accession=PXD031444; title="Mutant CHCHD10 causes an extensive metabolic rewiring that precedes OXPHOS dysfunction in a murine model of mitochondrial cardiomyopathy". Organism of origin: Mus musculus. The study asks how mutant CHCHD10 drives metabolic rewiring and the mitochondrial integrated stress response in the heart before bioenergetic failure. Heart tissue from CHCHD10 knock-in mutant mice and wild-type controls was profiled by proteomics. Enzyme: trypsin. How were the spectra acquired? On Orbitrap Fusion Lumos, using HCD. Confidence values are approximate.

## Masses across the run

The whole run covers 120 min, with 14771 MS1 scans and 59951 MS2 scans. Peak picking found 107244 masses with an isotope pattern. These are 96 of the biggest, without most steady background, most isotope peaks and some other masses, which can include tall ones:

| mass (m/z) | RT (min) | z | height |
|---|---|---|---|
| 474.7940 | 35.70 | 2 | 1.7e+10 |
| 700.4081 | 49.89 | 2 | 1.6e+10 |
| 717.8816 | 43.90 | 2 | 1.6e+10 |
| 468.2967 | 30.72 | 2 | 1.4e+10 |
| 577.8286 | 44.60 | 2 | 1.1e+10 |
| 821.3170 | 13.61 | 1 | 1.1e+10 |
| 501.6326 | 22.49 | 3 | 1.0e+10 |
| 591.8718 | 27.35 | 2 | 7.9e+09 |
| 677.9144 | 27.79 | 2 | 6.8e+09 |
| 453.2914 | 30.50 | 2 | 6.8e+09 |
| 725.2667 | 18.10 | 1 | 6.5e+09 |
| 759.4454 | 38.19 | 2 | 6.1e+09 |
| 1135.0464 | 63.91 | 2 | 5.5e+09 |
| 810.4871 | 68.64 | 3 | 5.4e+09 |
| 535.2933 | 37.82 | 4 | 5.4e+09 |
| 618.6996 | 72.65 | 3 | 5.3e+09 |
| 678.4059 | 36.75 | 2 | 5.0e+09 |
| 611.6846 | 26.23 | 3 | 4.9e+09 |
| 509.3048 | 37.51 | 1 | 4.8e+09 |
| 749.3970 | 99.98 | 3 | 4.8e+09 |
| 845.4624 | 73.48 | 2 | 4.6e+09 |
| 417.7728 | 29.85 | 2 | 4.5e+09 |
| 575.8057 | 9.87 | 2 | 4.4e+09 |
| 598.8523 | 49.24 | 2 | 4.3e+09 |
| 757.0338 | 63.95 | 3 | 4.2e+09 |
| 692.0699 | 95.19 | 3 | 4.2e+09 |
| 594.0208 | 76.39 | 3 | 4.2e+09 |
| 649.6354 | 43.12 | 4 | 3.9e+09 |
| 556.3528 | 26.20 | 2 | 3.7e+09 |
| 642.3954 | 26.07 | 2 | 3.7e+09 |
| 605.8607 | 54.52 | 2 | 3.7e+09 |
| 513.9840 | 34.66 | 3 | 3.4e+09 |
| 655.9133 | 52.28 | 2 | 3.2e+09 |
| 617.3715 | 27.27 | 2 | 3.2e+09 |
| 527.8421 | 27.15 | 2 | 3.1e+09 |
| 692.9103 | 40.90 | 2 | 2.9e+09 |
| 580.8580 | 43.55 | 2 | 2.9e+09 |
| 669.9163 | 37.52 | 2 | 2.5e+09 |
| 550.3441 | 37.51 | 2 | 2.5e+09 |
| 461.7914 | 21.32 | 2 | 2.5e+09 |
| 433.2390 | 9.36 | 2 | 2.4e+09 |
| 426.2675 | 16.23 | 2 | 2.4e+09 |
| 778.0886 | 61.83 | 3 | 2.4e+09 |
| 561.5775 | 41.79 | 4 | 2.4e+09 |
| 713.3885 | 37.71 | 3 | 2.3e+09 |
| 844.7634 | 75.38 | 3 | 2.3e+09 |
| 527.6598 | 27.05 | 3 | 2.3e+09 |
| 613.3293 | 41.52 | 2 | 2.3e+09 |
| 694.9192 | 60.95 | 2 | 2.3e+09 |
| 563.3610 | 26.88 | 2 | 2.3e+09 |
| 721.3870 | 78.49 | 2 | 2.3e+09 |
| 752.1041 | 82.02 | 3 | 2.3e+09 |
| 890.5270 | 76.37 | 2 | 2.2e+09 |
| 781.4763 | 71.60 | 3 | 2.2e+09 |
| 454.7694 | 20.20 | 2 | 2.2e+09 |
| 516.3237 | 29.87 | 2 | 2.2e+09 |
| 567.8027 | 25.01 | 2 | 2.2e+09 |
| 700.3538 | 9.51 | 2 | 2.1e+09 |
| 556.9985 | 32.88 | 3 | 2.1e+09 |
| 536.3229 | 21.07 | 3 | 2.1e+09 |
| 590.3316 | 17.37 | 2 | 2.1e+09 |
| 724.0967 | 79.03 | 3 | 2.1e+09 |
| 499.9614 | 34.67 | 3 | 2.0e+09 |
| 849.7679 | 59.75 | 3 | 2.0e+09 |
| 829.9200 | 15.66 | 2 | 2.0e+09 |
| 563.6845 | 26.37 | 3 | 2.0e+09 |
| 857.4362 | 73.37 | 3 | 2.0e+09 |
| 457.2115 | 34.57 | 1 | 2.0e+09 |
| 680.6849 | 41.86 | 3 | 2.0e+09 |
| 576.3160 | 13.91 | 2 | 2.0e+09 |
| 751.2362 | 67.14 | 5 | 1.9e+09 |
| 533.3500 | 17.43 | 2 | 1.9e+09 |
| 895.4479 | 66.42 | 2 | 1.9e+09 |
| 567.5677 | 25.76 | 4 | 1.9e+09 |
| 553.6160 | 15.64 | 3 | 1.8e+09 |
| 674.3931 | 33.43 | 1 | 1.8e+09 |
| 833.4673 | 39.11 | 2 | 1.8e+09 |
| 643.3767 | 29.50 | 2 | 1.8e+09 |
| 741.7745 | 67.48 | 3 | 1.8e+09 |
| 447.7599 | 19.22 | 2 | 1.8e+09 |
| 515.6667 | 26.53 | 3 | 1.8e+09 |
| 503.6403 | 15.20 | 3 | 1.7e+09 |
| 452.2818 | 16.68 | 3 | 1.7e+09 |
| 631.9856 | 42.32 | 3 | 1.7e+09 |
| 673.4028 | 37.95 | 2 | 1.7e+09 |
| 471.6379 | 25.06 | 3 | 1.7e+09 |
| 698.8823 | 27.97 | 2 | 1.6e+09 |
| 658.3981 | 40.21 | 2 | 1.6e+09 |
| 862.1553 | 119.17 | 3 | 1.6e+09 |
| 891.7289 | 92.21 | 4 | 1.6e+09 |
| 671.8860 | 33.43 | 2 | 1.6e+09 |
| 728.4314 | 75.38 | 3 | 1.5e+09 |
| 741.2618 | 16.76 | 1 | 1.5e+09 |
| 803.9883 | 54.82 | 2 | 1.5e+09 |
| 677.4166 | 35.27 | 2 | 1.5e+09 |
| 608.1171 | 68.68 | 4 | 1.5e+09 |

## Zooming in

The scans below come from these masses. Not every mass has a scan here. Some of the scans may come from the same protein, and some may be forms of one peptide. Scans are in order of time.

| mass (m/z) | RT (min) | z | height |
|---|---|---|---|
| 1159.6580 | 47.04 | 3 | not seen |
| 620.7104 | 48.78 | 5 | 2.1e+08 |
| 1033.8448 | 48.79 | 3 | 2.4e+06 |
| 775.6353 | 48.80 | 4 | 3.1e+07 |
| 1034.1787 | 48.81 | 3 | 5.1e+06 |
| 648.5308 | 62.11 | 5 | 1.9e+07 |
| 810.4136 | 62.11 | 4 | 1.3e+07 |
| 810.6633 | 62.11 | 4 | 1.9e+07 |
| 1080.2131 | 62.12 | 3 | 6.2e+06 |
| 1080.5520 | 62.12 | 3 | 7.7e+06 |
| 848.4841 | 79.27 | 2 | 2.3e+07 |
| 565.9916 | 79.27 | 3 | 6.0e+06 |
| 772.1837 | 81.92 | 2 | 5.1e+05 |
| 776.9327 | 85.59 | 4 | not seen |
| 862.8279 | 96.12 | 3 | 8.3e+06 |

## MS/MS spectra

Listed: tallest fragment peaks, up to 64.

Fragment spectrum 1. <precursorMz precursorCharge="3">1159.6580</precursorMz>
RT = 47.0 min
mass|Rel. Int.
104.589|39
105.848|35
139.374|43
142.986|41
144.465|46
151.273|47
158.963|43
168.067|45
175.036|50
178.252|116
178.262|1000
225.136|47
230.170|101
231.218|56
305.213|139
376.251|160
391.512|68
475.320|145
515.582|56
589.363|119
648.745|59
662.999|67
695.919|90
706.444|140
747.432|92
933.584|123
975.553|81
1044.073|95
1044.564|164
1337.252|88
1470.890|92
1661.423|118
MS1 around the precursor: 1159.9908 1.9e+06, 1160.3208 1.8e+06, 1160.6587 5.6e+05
Candidates:
1. (+304.21)-AVNASGPGK(+304.21)PSDTSEPVLVEARPGTK(+304.21)	highly likely
From: Myomesin 2 (Myom2, Q14BI5)
Labelled peaks: y4 = 706.444 | y6 = 933.584 | y11 = 1470.890 | y17++ = 1044.073 | y20++ = 1337.252 | b1 = 376.251 | b2 = 475.320 | b3 = 589.363 | b5 = 747.432 | b9++ = 695.919 | intact tag = 305.213

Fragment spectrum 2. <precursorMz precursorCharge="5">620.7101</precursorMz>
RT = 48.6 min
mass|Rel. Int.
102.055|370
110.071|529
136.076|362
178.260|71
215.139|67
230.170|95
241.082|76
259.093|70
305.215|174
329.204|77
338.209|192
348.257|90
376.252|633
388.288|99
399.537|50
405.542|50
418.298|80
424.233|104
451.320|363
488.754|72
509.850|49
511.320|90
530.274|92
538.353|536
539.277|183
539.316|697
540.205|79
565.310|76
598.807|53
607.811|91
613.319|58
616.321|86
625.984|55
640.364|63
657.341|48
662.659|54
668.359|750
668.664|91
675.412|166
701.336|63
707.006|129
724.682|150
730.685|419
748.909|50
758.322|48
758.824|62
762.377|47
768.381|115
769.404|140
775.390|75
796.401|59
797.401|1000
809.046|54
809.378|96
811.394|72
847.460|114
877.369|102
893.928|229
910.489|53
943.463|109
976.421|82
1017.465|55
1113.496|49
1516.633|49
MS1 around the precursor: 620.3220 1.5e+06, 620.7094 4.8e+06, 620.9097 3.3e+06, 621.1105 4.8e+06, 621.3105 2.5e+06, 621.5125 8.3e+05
Candidates:
1. (+304.21)-AYEEIADEERFEVHTEGDHSK(+304.21)	almost certain
From: Myomesin 2 (Myom2, Q14BI5)
Labelled peaks: y1 = 451.320 | y2 = 538.353 | y3 = 675.412 | y3++ = 338.209 | y5 = 847.460 | y5++ = 424.233 | y6++ = 488.754 | y7++ = 539.277 | y8++ = 607.811 | y8+++ = 405.542 | y9++ = 657.341 | y14+++ = 668.664 | y15+++ = 707.006 | y16+++ = 730.685 | y17+++ = 768.381 | y18+++ = 811.394 | b1 = 376.252 | b2 = 539.316 | b3 = 668.359 | b4 = 797.401 | b5 = 910.489 | b12++ = 893.928 | b13++ = 943.463 | b18+++ = 809.046 | y3-H2O++ = 329.204 | y7-H2O++ = 530.274 | y8-H2O++ = 598.807 | a1 = 348.257 | a2 = 511.320 | a3 = 640.364 | a4 = 769.404 | int EE-H2O = 241.082 | int EE = 259.093 | imm(E) = 102.055 | imm(H) = 110.071 | imm(Y) = 136.076 | intact tag = 305.215 | b18+++ isotope = 809.378

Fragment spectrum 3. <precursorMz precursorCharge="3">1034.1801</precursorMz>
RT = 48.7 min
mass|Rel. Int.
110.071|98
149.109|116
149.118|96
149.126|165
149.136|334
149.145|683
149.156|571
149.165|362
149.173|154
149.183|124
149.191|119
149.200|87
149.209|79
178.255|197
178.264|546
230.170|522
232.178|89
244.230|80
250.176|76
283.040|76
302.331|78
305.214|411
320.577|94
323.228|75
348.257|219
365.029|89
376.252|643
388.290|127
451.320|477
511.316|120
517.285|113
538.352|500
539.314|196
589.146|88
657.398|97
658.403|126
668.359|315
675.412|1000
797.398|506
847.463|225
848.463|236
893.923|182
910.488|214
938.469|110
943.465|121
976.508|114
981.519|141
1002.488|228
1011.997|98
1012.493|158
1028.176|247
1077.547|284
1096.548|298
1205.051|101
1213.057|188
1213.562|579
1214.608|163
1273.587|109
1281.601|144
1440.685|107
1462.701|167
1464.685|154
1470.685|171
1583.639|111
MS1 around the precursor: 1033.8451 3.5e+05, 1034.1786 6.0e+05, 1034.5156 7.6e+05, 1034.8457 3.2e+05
Candidates:
1. (+304.21)-AYEEIADEERFEVHTEGDHSK(+304.21) via the M+1 peak	almost certain
From: Myomesin 2 (Myom2, Q14BI5)
Labelled peaks: y1 = 451.320 | y2 = 538.352 | y3 = 675.412 | y5 = 847.463 | y6 = 976.508 | y7 = 1077.547 | y8 = 1214.608 | y14++ = 1002.488 | b1 = 376.252 | b2 = 539.314 | b3 = 668.359 | b4 = 797.398 | b5 = 910.488 | b6 = 981.519 | b7 = 1096.548 | b12++ = 893.923 | b13++ = 943.465 | b14++ = 1011.997 | b18++ = 1213.057 | b19++ = 1281.601 | y3-H2O = 657.398 | a1 = 348.257 | a2 = 511.316 | precursor-NH3+++ = 1028.176 | imm(H) = 110.071 | intact tag = 305.214 | y3-H2O isotope = 658.403 | y5 isotope = 848.463 | b14++ isotope = 1012.493 | b18++ isotope = 1213.562

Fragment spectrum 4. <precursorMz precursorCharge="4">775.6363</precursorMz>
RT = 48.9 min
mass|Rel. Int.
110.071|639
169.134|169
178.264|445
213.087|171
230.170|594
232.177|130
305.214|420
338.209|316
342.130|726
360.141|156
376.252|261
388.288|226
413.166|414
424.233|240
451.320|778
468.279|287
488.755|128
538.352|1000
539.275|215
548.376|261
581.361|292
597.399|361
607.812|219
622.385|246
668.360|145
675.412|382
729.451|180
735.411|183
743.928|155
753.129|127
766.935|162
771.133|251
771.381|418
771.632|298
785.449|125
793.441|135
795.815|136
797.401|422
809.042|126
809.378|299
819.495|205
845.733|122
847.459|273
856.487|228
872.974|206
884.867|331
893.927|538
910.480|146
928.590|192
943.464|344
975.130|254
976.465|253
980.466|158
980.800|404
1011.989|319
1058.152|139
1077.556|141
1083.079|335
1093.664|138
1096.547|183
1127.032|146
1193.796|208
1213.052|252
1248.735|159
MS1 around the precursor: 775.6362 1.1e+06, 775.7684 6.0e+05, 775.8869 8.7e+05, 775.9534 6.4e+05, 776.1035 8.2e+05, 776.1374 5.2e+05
The same neutral mass as scan 2, in a different charge state and at about the same time. Shared peaks include that scan's y2, y3, y3++, y5, y5++, y6++, y7++ and y8++.
Candidates:
1. (+304.21)-AYEEIADEERFEVHTEGDHSK(+304.21)	almost certain
From: Myomesin 2 (Myom2, Q14BI5)
Labelled peaks: y1 = 451.320 | y2 = 538.352 | y3 = 675.412 | y3++ = 338.209 | y5 = 847.459 | y5++ = 424.233 | y6++ = 488.755 | y7 = 1077.556 | y7++ = 539.275 | y8++ = 607.812 | b1 = 376.252 | b3 = 668.360 | b4 = 797.401 | b5 = 910.480 | b7 = 1096.547 | b12++ = 893.927 | b13++ = 943.464 | b14++ = 1011.989 | b16++ = 1127.032 | b18++ = 1213.052 | b18+++ = 809.042 | precursor-H2O++++ = 771.133 | precursor-NH3++++ = 771.381 | imm(H) = 110.071 | intact tag = 305.214 | precursor-NH3++++ isotope = 771.632 | b18+++ isotope = 809.378

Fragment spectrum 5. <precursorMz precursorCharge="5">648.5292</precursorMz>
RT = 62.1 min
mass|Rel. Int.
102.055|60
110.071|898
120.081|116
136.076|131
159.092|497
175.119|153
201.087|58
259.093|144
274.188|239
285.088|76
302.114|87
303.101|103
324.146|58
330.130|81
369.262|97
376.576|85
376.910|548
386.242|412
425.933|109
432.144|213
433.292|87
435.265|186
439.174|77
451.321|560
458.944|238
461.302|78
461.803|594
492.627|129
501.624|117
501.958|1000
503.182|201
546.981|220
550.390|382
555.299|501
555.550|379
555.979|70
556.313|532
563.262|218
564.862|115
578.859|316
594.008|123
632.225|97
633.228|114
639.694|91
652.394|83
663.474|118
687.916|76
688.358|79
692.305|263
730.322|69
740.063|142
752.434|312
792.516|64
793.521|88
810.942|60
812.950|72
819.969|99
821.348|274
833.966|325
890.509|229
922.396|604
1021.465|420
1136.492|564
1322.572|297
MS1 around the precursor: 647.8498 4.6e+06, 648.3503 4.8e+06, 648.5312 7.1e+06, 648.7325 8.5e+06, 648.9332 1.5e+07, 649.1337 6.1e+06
Candidates:
1. (+304.21)-K(+304.21)QGPHFAEYLHWDVTEEC(+57.02)EVR	almost certain
From: Myomesin 2 (Myom2, Q14BI5)
Labelled peaks: y1 = 175.119 | y2 = 274.188 | y4 = 563.262 | y5 = 692.305 | y6 = 821.348 | y7 = 922.396 | y8 = 1021.465 | y9 = 1136.492 | y10 = 1322.572 | y11++ = 730.322 | b1++ = 369.262 | b2++ = 433.292 | b3++ = 461.803 | b5++ = 578.859 | b5+++ = 386.242 | b6++ = 652.394 | b6+++ = 435.265 | b7++ = 687.916 | b7+++ = 458.944 | b8++ = 752.434 | b8+++ = 501.958 | b9++ = 833.966 | b9+++ = 556.313 | b10++ = 890.509 | b10+++ = 594.008 | b11+++ = 639.694 | b13+++ = 740.063 | int AE = 201.087 | int EE = 259.093 | int WD = 302.114 | int HW = 324.146 | int HWD = 439.174 | imm(E) = 102.055 | imm(H) = 110.071 | imm(F) = 120.081 | imm(Y) = 136.076 | imm(W) = 159.092

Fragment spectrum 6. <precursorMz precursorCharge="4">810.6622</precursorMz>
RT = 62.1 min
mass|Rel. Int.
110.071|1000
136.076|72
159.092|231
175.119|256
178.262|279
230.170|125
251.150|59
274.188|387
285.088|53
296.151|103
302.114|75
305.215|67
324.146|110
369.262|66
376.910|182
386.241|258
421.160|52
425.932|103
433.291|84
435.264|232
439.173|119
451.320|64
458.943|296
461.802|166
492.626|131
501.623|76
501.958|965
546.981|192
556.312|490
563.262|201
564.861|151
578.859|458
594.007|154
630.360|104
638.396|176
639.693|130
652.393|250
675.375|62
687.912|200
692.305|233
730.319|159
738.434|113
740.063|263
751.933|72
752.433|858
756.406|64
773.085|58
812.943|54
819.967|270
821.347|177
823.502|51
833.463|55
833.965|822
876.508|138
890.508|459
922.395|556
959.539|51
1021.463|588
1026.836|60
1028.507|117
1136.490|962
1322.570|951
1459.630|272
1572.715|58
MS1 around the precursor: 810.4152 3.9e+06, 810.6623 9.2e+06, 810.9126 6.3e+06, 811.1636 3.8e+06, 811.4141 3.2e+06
Candidates:
1. (+304.21)-K(+304.21)QGPHFAEYLHWDVTEEC(+57.02)EVR via the M+1 peak	almost certain
From: Myomesin 2 (Myom2, Q14BI5)
Labelled peaks: y1 = 175.119 | y2 = 274.188 | y4 = 563.262 | y5 = 692.305 | y6 = 821.347 | y7 = 922.395 | y8 = 1021.463 | y9 = 1136.490 | y10 = 1322.570 | y11 = 1459.630 | y11++ = 730.319 | y12 = 1572.715 | b1++ = 369.262 | b2++ = 433.291 | b3++ = 461.802 | b5++ = 578.859 | b5+++ = 386.241 | b6++ = 652.393 | b6+++ = 435.264 | b7++ = 687.912 | b7+++ = 458.943 | b8++ = 752.433 | b8+++ = 501.958 | b9++ = 833.965 | b9+++ = 556.312 | b10++ = 890.508 | b10+++ = 594.007 | b11+++ = 639.693 | b13+++ = 740.063 | b14+++ = 773.085 | int LH = 251.150 | int HW-CO = 296.151 | int WD = 302.114 | int HW = 324.146 | int HWD = 439.173 | imm(H) = 110.071 | imm(Y) = 136.076 | imm(W) = 159.092 | intact tag = 305.215

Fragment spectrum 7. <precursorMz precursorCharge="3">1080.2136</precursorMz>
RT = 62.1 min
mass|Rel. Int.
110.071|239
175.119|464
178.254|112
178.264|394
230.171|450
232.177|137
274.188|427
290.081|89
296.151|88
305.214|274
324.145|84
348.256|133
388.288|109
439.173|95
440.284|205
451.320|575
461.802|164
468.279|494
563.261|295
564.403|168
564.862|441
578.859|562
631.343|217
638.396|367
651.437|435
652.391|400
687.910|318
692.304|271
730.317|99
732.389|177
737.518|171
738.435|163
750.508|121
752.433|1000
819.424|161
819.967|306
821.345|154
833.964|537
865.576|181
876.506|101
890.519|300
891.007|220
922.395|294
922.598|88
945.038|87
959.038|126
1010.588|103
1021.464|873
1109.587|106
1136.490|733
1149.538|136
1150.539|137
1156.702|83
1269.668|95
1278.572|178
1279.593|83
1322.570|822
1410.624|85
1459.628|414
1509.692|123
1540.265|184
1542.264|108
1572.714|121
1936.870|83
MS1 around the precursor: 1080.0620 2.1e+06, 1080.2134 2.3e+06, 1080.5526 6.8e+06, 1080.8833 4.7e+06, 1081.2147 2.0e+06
The same neutral mass as scan 5, at another charge and at about the same time. Shared peaks include that scan's y4, y5, y6, y7, y8, y9, y10 and y11++.
Candidates:
1. (+304.21)-K(+304.21)QGPHFAEYLHWDVTEEC(+57.02)EVR	almost certain
From: Myomesin 2 (Myom2, Q14BI5)
Labelled peaks: y1 = 175.119 | y2 = 274.188 | y4 = 563.261 | y5 = 692.304 | y6 = 821.345 | y7 = 922.395 | y8 = 1021.464 | y9 = 1136.490 | y10 = 1322.570 | y11 = 1459.628 | y11++ = 730.317 | y12 = 1572.714 | b1 = 737.518 | b2 = 865.576 | b3 = 922.598 | b3++ = 461.802 | b5 = 1156.702 | b5++ = 578.859 | b6++ = 652.391 | b7++ = 687.910 | b8++ = 752.433 | b9++ = 833.964 | b11++ = 959.038 | b13++ = 1109.587 | int EC(+57.02) = 290.081 | int HW-CO = 296.151 | int HW = 324.145 | int HWD = 439.173 | imm(H) = 110.071 | intact tag = 305.214
Probable co-eluting peptide: (+304.21)-YYTSASGDEMVSLK(+304.21) (2+), giving y1 = 451.320 | y2 = 564.403 | b2 = 631.343 | y3 = 651.437 | b3 = 732.389 | y4 = 750.508 | b4 = 819.424 | y6 = 1010.588 | b8 = 1149.538 | y9 = 1269.668

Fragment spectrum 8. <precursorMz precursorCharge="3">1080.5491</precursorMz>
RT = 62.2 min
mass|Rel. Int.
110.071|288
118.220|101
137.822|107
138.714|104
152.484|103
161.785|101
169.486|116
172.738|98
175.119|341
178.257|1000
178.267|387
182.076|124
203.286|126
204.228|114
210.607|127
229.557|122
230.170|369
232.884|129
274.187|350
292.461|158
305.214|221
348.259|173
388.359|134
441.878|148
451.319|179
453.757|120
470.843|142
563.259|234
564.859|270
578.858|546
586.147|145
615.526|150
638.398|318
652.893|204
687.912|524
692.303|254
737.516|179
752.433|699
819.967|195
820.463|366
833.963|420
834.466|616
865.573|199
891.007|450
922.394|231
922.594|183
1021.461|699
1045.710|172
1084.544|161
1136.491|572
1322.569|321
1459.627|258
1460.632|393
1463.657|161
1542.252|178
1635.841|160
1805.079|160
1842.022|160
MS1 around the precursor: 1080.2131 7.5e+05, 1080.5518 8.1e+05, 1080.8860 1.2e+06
Candidates:
1. (+304.21)-K(+304.21)QGPHFAEYLHWDVTEEC(+57.02)EVR via the M+1 peak	almost certain
From: Myomesin 2 (Myom2, Q14BI5)
Labelled peaks: y1 = 175.119 | y2 = 274.187 | y4 = 563.259 | y5 = 692.303 | y7 = 922.394 | y8 = 1021.461 | y9 = 1136.491 | y10 = 1322.569 | y11 = 1459.627 | b1 = 737.516 | b2 = 865.573 | b3 = 922.594 | b5++ = 578.858 | b7++ = 687.912 | b8++ = 752.433 | b9++ = 833.963 | imm(H) = 110.071 | intact tag = 305.214 | b9++ isotope = 834.466 | y11 isotope = 1460.632

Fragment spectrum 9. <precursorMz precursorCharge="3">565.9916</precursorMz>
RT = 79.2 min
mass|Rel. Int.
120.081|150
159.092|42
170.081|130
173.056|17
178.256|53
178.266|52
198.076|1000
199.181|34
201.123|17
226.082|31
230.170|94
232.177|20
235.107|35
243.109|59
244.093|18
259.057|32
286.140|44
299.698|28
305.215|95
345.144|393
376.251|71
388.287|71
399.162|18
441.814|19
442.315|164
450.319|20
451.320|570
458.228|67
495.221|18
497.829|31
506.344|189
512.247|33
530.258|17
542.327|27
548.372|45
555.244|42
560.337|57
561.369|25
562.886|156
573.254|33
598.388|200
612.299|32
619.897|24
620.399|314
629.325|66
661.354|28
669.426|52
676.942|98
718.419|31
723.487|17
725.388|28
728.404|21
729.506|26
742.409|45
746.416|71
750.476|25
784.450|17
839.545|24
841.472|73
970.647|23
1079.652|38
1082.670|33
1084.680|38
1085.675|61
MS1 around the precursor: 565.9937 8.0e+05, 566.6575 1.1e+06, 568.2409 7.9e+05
Candidates:
1. NQSSLVLIGDAFK(+304.21)	almost certain
From: Myomesin 2 (Myom2, Q14BI5)
Labelled peaks: y1 = 451.320 | y2 = 598.388 | y2++ = 299.698 | y3 = 669.426 | y4 = 784.450 | y5 = 841.472 | b2 = 243.109 | b5 = 530.258 | b6 = 629.325 | b7 = 742.409 | b2-NH3 = 226.082 | b4-H2O = 399.162 | b5-H2O = 512.247 | b6-NH3 = 612.299 | b7-NH3 = 725.388 | int GDA = 244.093 | int IGD = 286.140 | imm(F) = 120.081 | intact tag = 305.215

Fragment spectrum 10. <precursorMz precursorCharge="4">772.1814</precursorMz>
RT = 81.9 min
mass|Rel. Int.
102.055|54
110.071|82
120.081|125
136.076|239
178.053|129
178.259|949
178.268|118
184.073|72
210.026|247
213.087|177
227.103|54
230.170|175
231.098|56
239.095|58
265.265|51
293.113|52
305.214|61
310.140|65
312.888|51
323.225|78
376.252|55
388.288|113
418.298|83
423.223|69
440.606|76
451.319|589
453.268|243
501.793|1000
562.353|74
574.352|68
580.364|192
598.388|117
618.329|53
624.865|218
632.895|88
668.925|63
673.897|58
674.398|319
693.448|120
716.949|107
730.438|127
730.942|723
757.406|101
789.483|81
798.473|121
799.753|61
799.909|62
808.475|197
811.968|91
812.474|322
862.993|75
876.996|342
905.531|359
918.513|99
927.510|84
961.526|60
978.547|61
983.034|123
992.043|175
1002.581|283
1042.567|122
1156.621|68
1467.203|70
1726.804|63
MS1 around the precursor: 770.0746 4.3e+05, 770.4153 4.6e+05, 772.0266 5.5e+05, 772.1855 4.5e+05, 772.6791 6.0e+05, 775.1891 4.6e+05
Candidates:
1. (+304.21)-WLK(+304.21)D(-18.01)DVLYETETPPDLEK(+304.21)	about even
2. (+304.21)-WLK(+304.21)DD(-18.01)VLYETETPPDLEK(+304.21)	about even
Too few site-determining ions to place the modification firmly.
From: Myomesin 2 (Myom2, Q14BI5)
Labelled peaks, taking the likeliest candidate: y1 = 451.319 | y2 = 580.364 | y3 = 693.448 | y4 = 808.475 | y5 = 905.531 | y5++ = 453.268 | y6 = 1002.581 | y6++ = 501.793 | b5++ = 624.865 | b6++ = 674.398 | b7++ = 730.942 | b8++ = 812.474 | b9++ = 876.996 | b10++ = 927.510 | b11++ = 992.043 | b12++ = 1042.567 | y2-H2O = 562.353 | b10-H2O++ = 918.513 | b11-H2O++ = 983.034 | int PD = 213.087 | int ET = 231.098 | int YE = 293.113 | int PPD = 310.140 | int PPDL = 423.223 | imm(E) = 102.055 | imm(Y) = 136.076 | intact tag = 305.214

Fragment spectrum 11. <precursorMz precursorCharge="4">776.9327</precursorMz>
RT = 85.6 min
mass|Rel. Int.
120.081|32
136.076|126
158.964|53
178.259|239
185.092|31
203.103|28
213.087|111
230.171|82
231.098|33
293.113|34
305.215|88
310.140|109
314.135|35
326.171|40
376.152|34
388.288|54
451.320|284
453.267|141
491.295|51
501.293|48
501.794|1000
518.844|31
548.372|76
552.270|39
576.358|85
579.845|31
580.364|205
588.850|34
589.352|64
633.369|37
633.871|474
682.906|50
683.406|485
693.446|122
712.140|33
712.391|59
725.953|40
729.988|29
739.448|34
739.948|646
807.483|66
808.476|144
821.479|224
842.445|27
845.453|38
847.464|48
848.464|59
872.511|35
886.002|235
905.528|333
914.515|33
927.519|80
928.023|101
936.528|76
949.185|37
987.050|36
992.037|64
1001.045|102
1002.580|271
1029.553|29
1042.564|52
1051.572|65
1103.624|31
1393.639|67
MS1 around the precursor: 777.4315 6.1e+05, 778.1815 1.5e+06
Candidates:
1. (+304.21)-WLK(+304.21)DDVLYETETPPDLEK(+304.21) via the M+1 peak	almost certain
From: Myomesin 2 (Myom2, Q14BI5)
Labelled peaks: y1 = 451.320 | y2 = 580.364 | y3 = 693.446 | y4 = 808.476 | y5 = 905.528 | y5++ = 453.267 | y6 = 1002.580 | y6++ = 501.794 | y7 = 1103.624 | b1 = 491.295 | b3++ = 518.844 | b4++ = 576.358 | b5++ = 633.871 | b6++ = 683.406 | b7++ = 739.948 | b8++ = 821.479 | b9++ = 886.002 | b10++ = 936.528 | b11++ = 1001.045 | b12++ = 1051.572 | b10-H2O++ = 927.519 | b11-H2O++ = 992.037 | b12-H2O++ = 1042.564 | int PD-CO = 185.092 | int ET-CO = 203.103 | int PD = 213.087 | int ET = 231.098 | int YE = 293.113 | int PPD = 310.140 | int PDL = 326.171 | int PPDLE = 552.270 | imm(Y) = 136.076 | intact tag = 305.215 | b10-H2O++ isotope = 928.023

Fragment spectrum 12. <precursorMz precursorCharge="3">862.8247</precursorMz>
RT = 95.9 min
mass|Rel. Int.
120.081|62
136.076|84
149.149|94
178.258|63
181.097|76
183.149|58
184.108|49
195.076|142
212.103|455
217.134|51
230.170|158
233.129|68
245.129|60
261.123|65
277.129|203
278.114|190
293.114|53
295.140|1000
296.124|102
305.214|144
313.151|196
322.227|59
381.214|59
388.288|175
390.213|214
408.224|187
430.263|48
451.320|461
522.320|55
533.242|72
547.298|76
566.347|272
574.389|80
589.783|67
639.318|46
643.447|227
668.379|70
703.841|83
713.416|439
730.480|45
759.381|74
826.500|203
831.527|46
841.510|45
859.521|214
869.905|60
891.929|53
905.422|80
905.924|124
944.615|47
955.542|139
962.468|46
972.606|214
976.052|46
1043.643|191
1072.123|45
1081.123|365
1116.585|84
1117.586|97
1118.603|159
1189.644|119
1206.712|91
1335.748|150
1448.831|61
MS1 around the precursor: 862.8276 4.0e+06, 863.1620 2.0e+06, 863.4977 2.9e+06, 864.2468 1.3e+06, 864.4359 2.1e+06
Candidates:
1. NPTIPLK(+304.21)SELAYEIFDK(+304.21)	almost certain
From: Myomesin 2 (Myom2, Q14BI5)
Labelled peaks: y1 = 451.320 | y2 = 566.347 | y3 = 713.416 | y4 = 826.500 | y5 = 955.542 | y6 = 1118.603 | y7 = 1189.644 | y11++ = 976.052 | y13++ = 1081.123 | b2 = 212.103 | b3 = 313.151 | y13-H2O++ = 1072.123 | b2-NH3 = 195.076 | b3-H2O = 295.140 | b3-NH3 = 296.124 | b4-H2O = 408.224 | a2 = 184.108 | int YE = 293.114 | int PLK(+304.21) = 643.447 | int PLK(+304.21)S = 730.480 | int PLK(+304.21)SE = 859.521 | int PLK(+304.21)SEL = 972.606 | imm(F) = 120.081 | imm(Y) = 136.076 | intact tag = 305.214

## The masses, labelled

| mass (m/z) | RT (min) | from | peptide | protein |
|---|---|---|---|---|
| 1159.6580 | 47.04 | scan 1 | (+304.21)-AVNASGPGK(+304.21)PSDTSEPVLVEARPGTK(+304.21) | Myom2 |
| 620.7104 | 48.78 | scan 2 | (+304.21)-AYEEIADEERFEVHTEGDHSK(+304.21) | Myom2 |
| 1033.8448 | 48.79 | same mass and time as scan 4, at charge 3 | (+304.21)-AYEEIADEERFEVHTEGDHSK(+304.21) | Myom2 |
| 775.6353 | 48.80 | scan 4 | (+304.21)-AYEEIADEERFEVHTEGDHSK(+304.21) | Myom2 |
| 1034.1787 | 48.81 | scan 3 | (+304.21)-AYEEIADEERFEVHTEGDHSK(+304.21) via the M+1 peak | Myom2 |
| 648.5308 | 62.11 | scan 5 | (+304.21)-K(+304.21)QGPHFAEYLHWDVTEEC(+57.02)EVR | Myom2 |
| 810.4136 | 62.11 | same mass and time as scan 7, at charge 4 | (+304.21)-K(+304.21)QGPHFAEYLHWDVTEEC(+57.02)EVR | Myom2 |
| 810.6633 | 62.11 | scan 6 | (+304.21)-K(+304.21)QGPHFAEYLHWDVTEEC(+57.02)EVR via the M+1 peak | Myom2 |
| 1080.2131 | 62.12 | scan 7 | (+304.21)-K(+304.21)QGPHFAEYLHWDVTEEC(+57.02)EVR | Myom2 |
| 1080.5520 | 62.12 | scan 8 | (+304.21)-K(+304.21)QGPHFAEYLHWDVTEEC(+57.02)EVR via the M+1 peak | Myom2 |
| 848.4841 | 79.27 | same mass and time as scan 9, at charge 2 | NQSSLVLIGDAFK(+304.21) | Myom2 |
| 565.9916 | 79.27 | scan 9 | NQSSLVLIGDAFK(+304.21) | Myom2 |
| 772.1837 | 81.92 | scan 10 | (+304.21)-WLK(+304.21)D(-18.01)DVLYETETPPDLEK(+304.21) (site uncertain) | Myom2 |
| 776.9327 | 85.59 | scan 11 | (+304.21)-WLK(+304.21)DDVLYETETPPDLEK(+304.21) via the M+1 peak | Myom2 |
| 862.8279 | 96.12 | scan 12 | NPTIPLK(+304.21)SELAYEIFDK(+304.21) | Myom2 |

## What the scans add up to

- Scans 1, 2, 3, 4, 5, 6, 7, 8, 9, 10, 11 and 12: 6 peptides of Myomesin 2 (Myom2, Q14BI5). These scans cover residues 889-914, 946-966, 1013-1029, 1099-1111, 1127-1147 and 1163-1180 of its 1463 residues.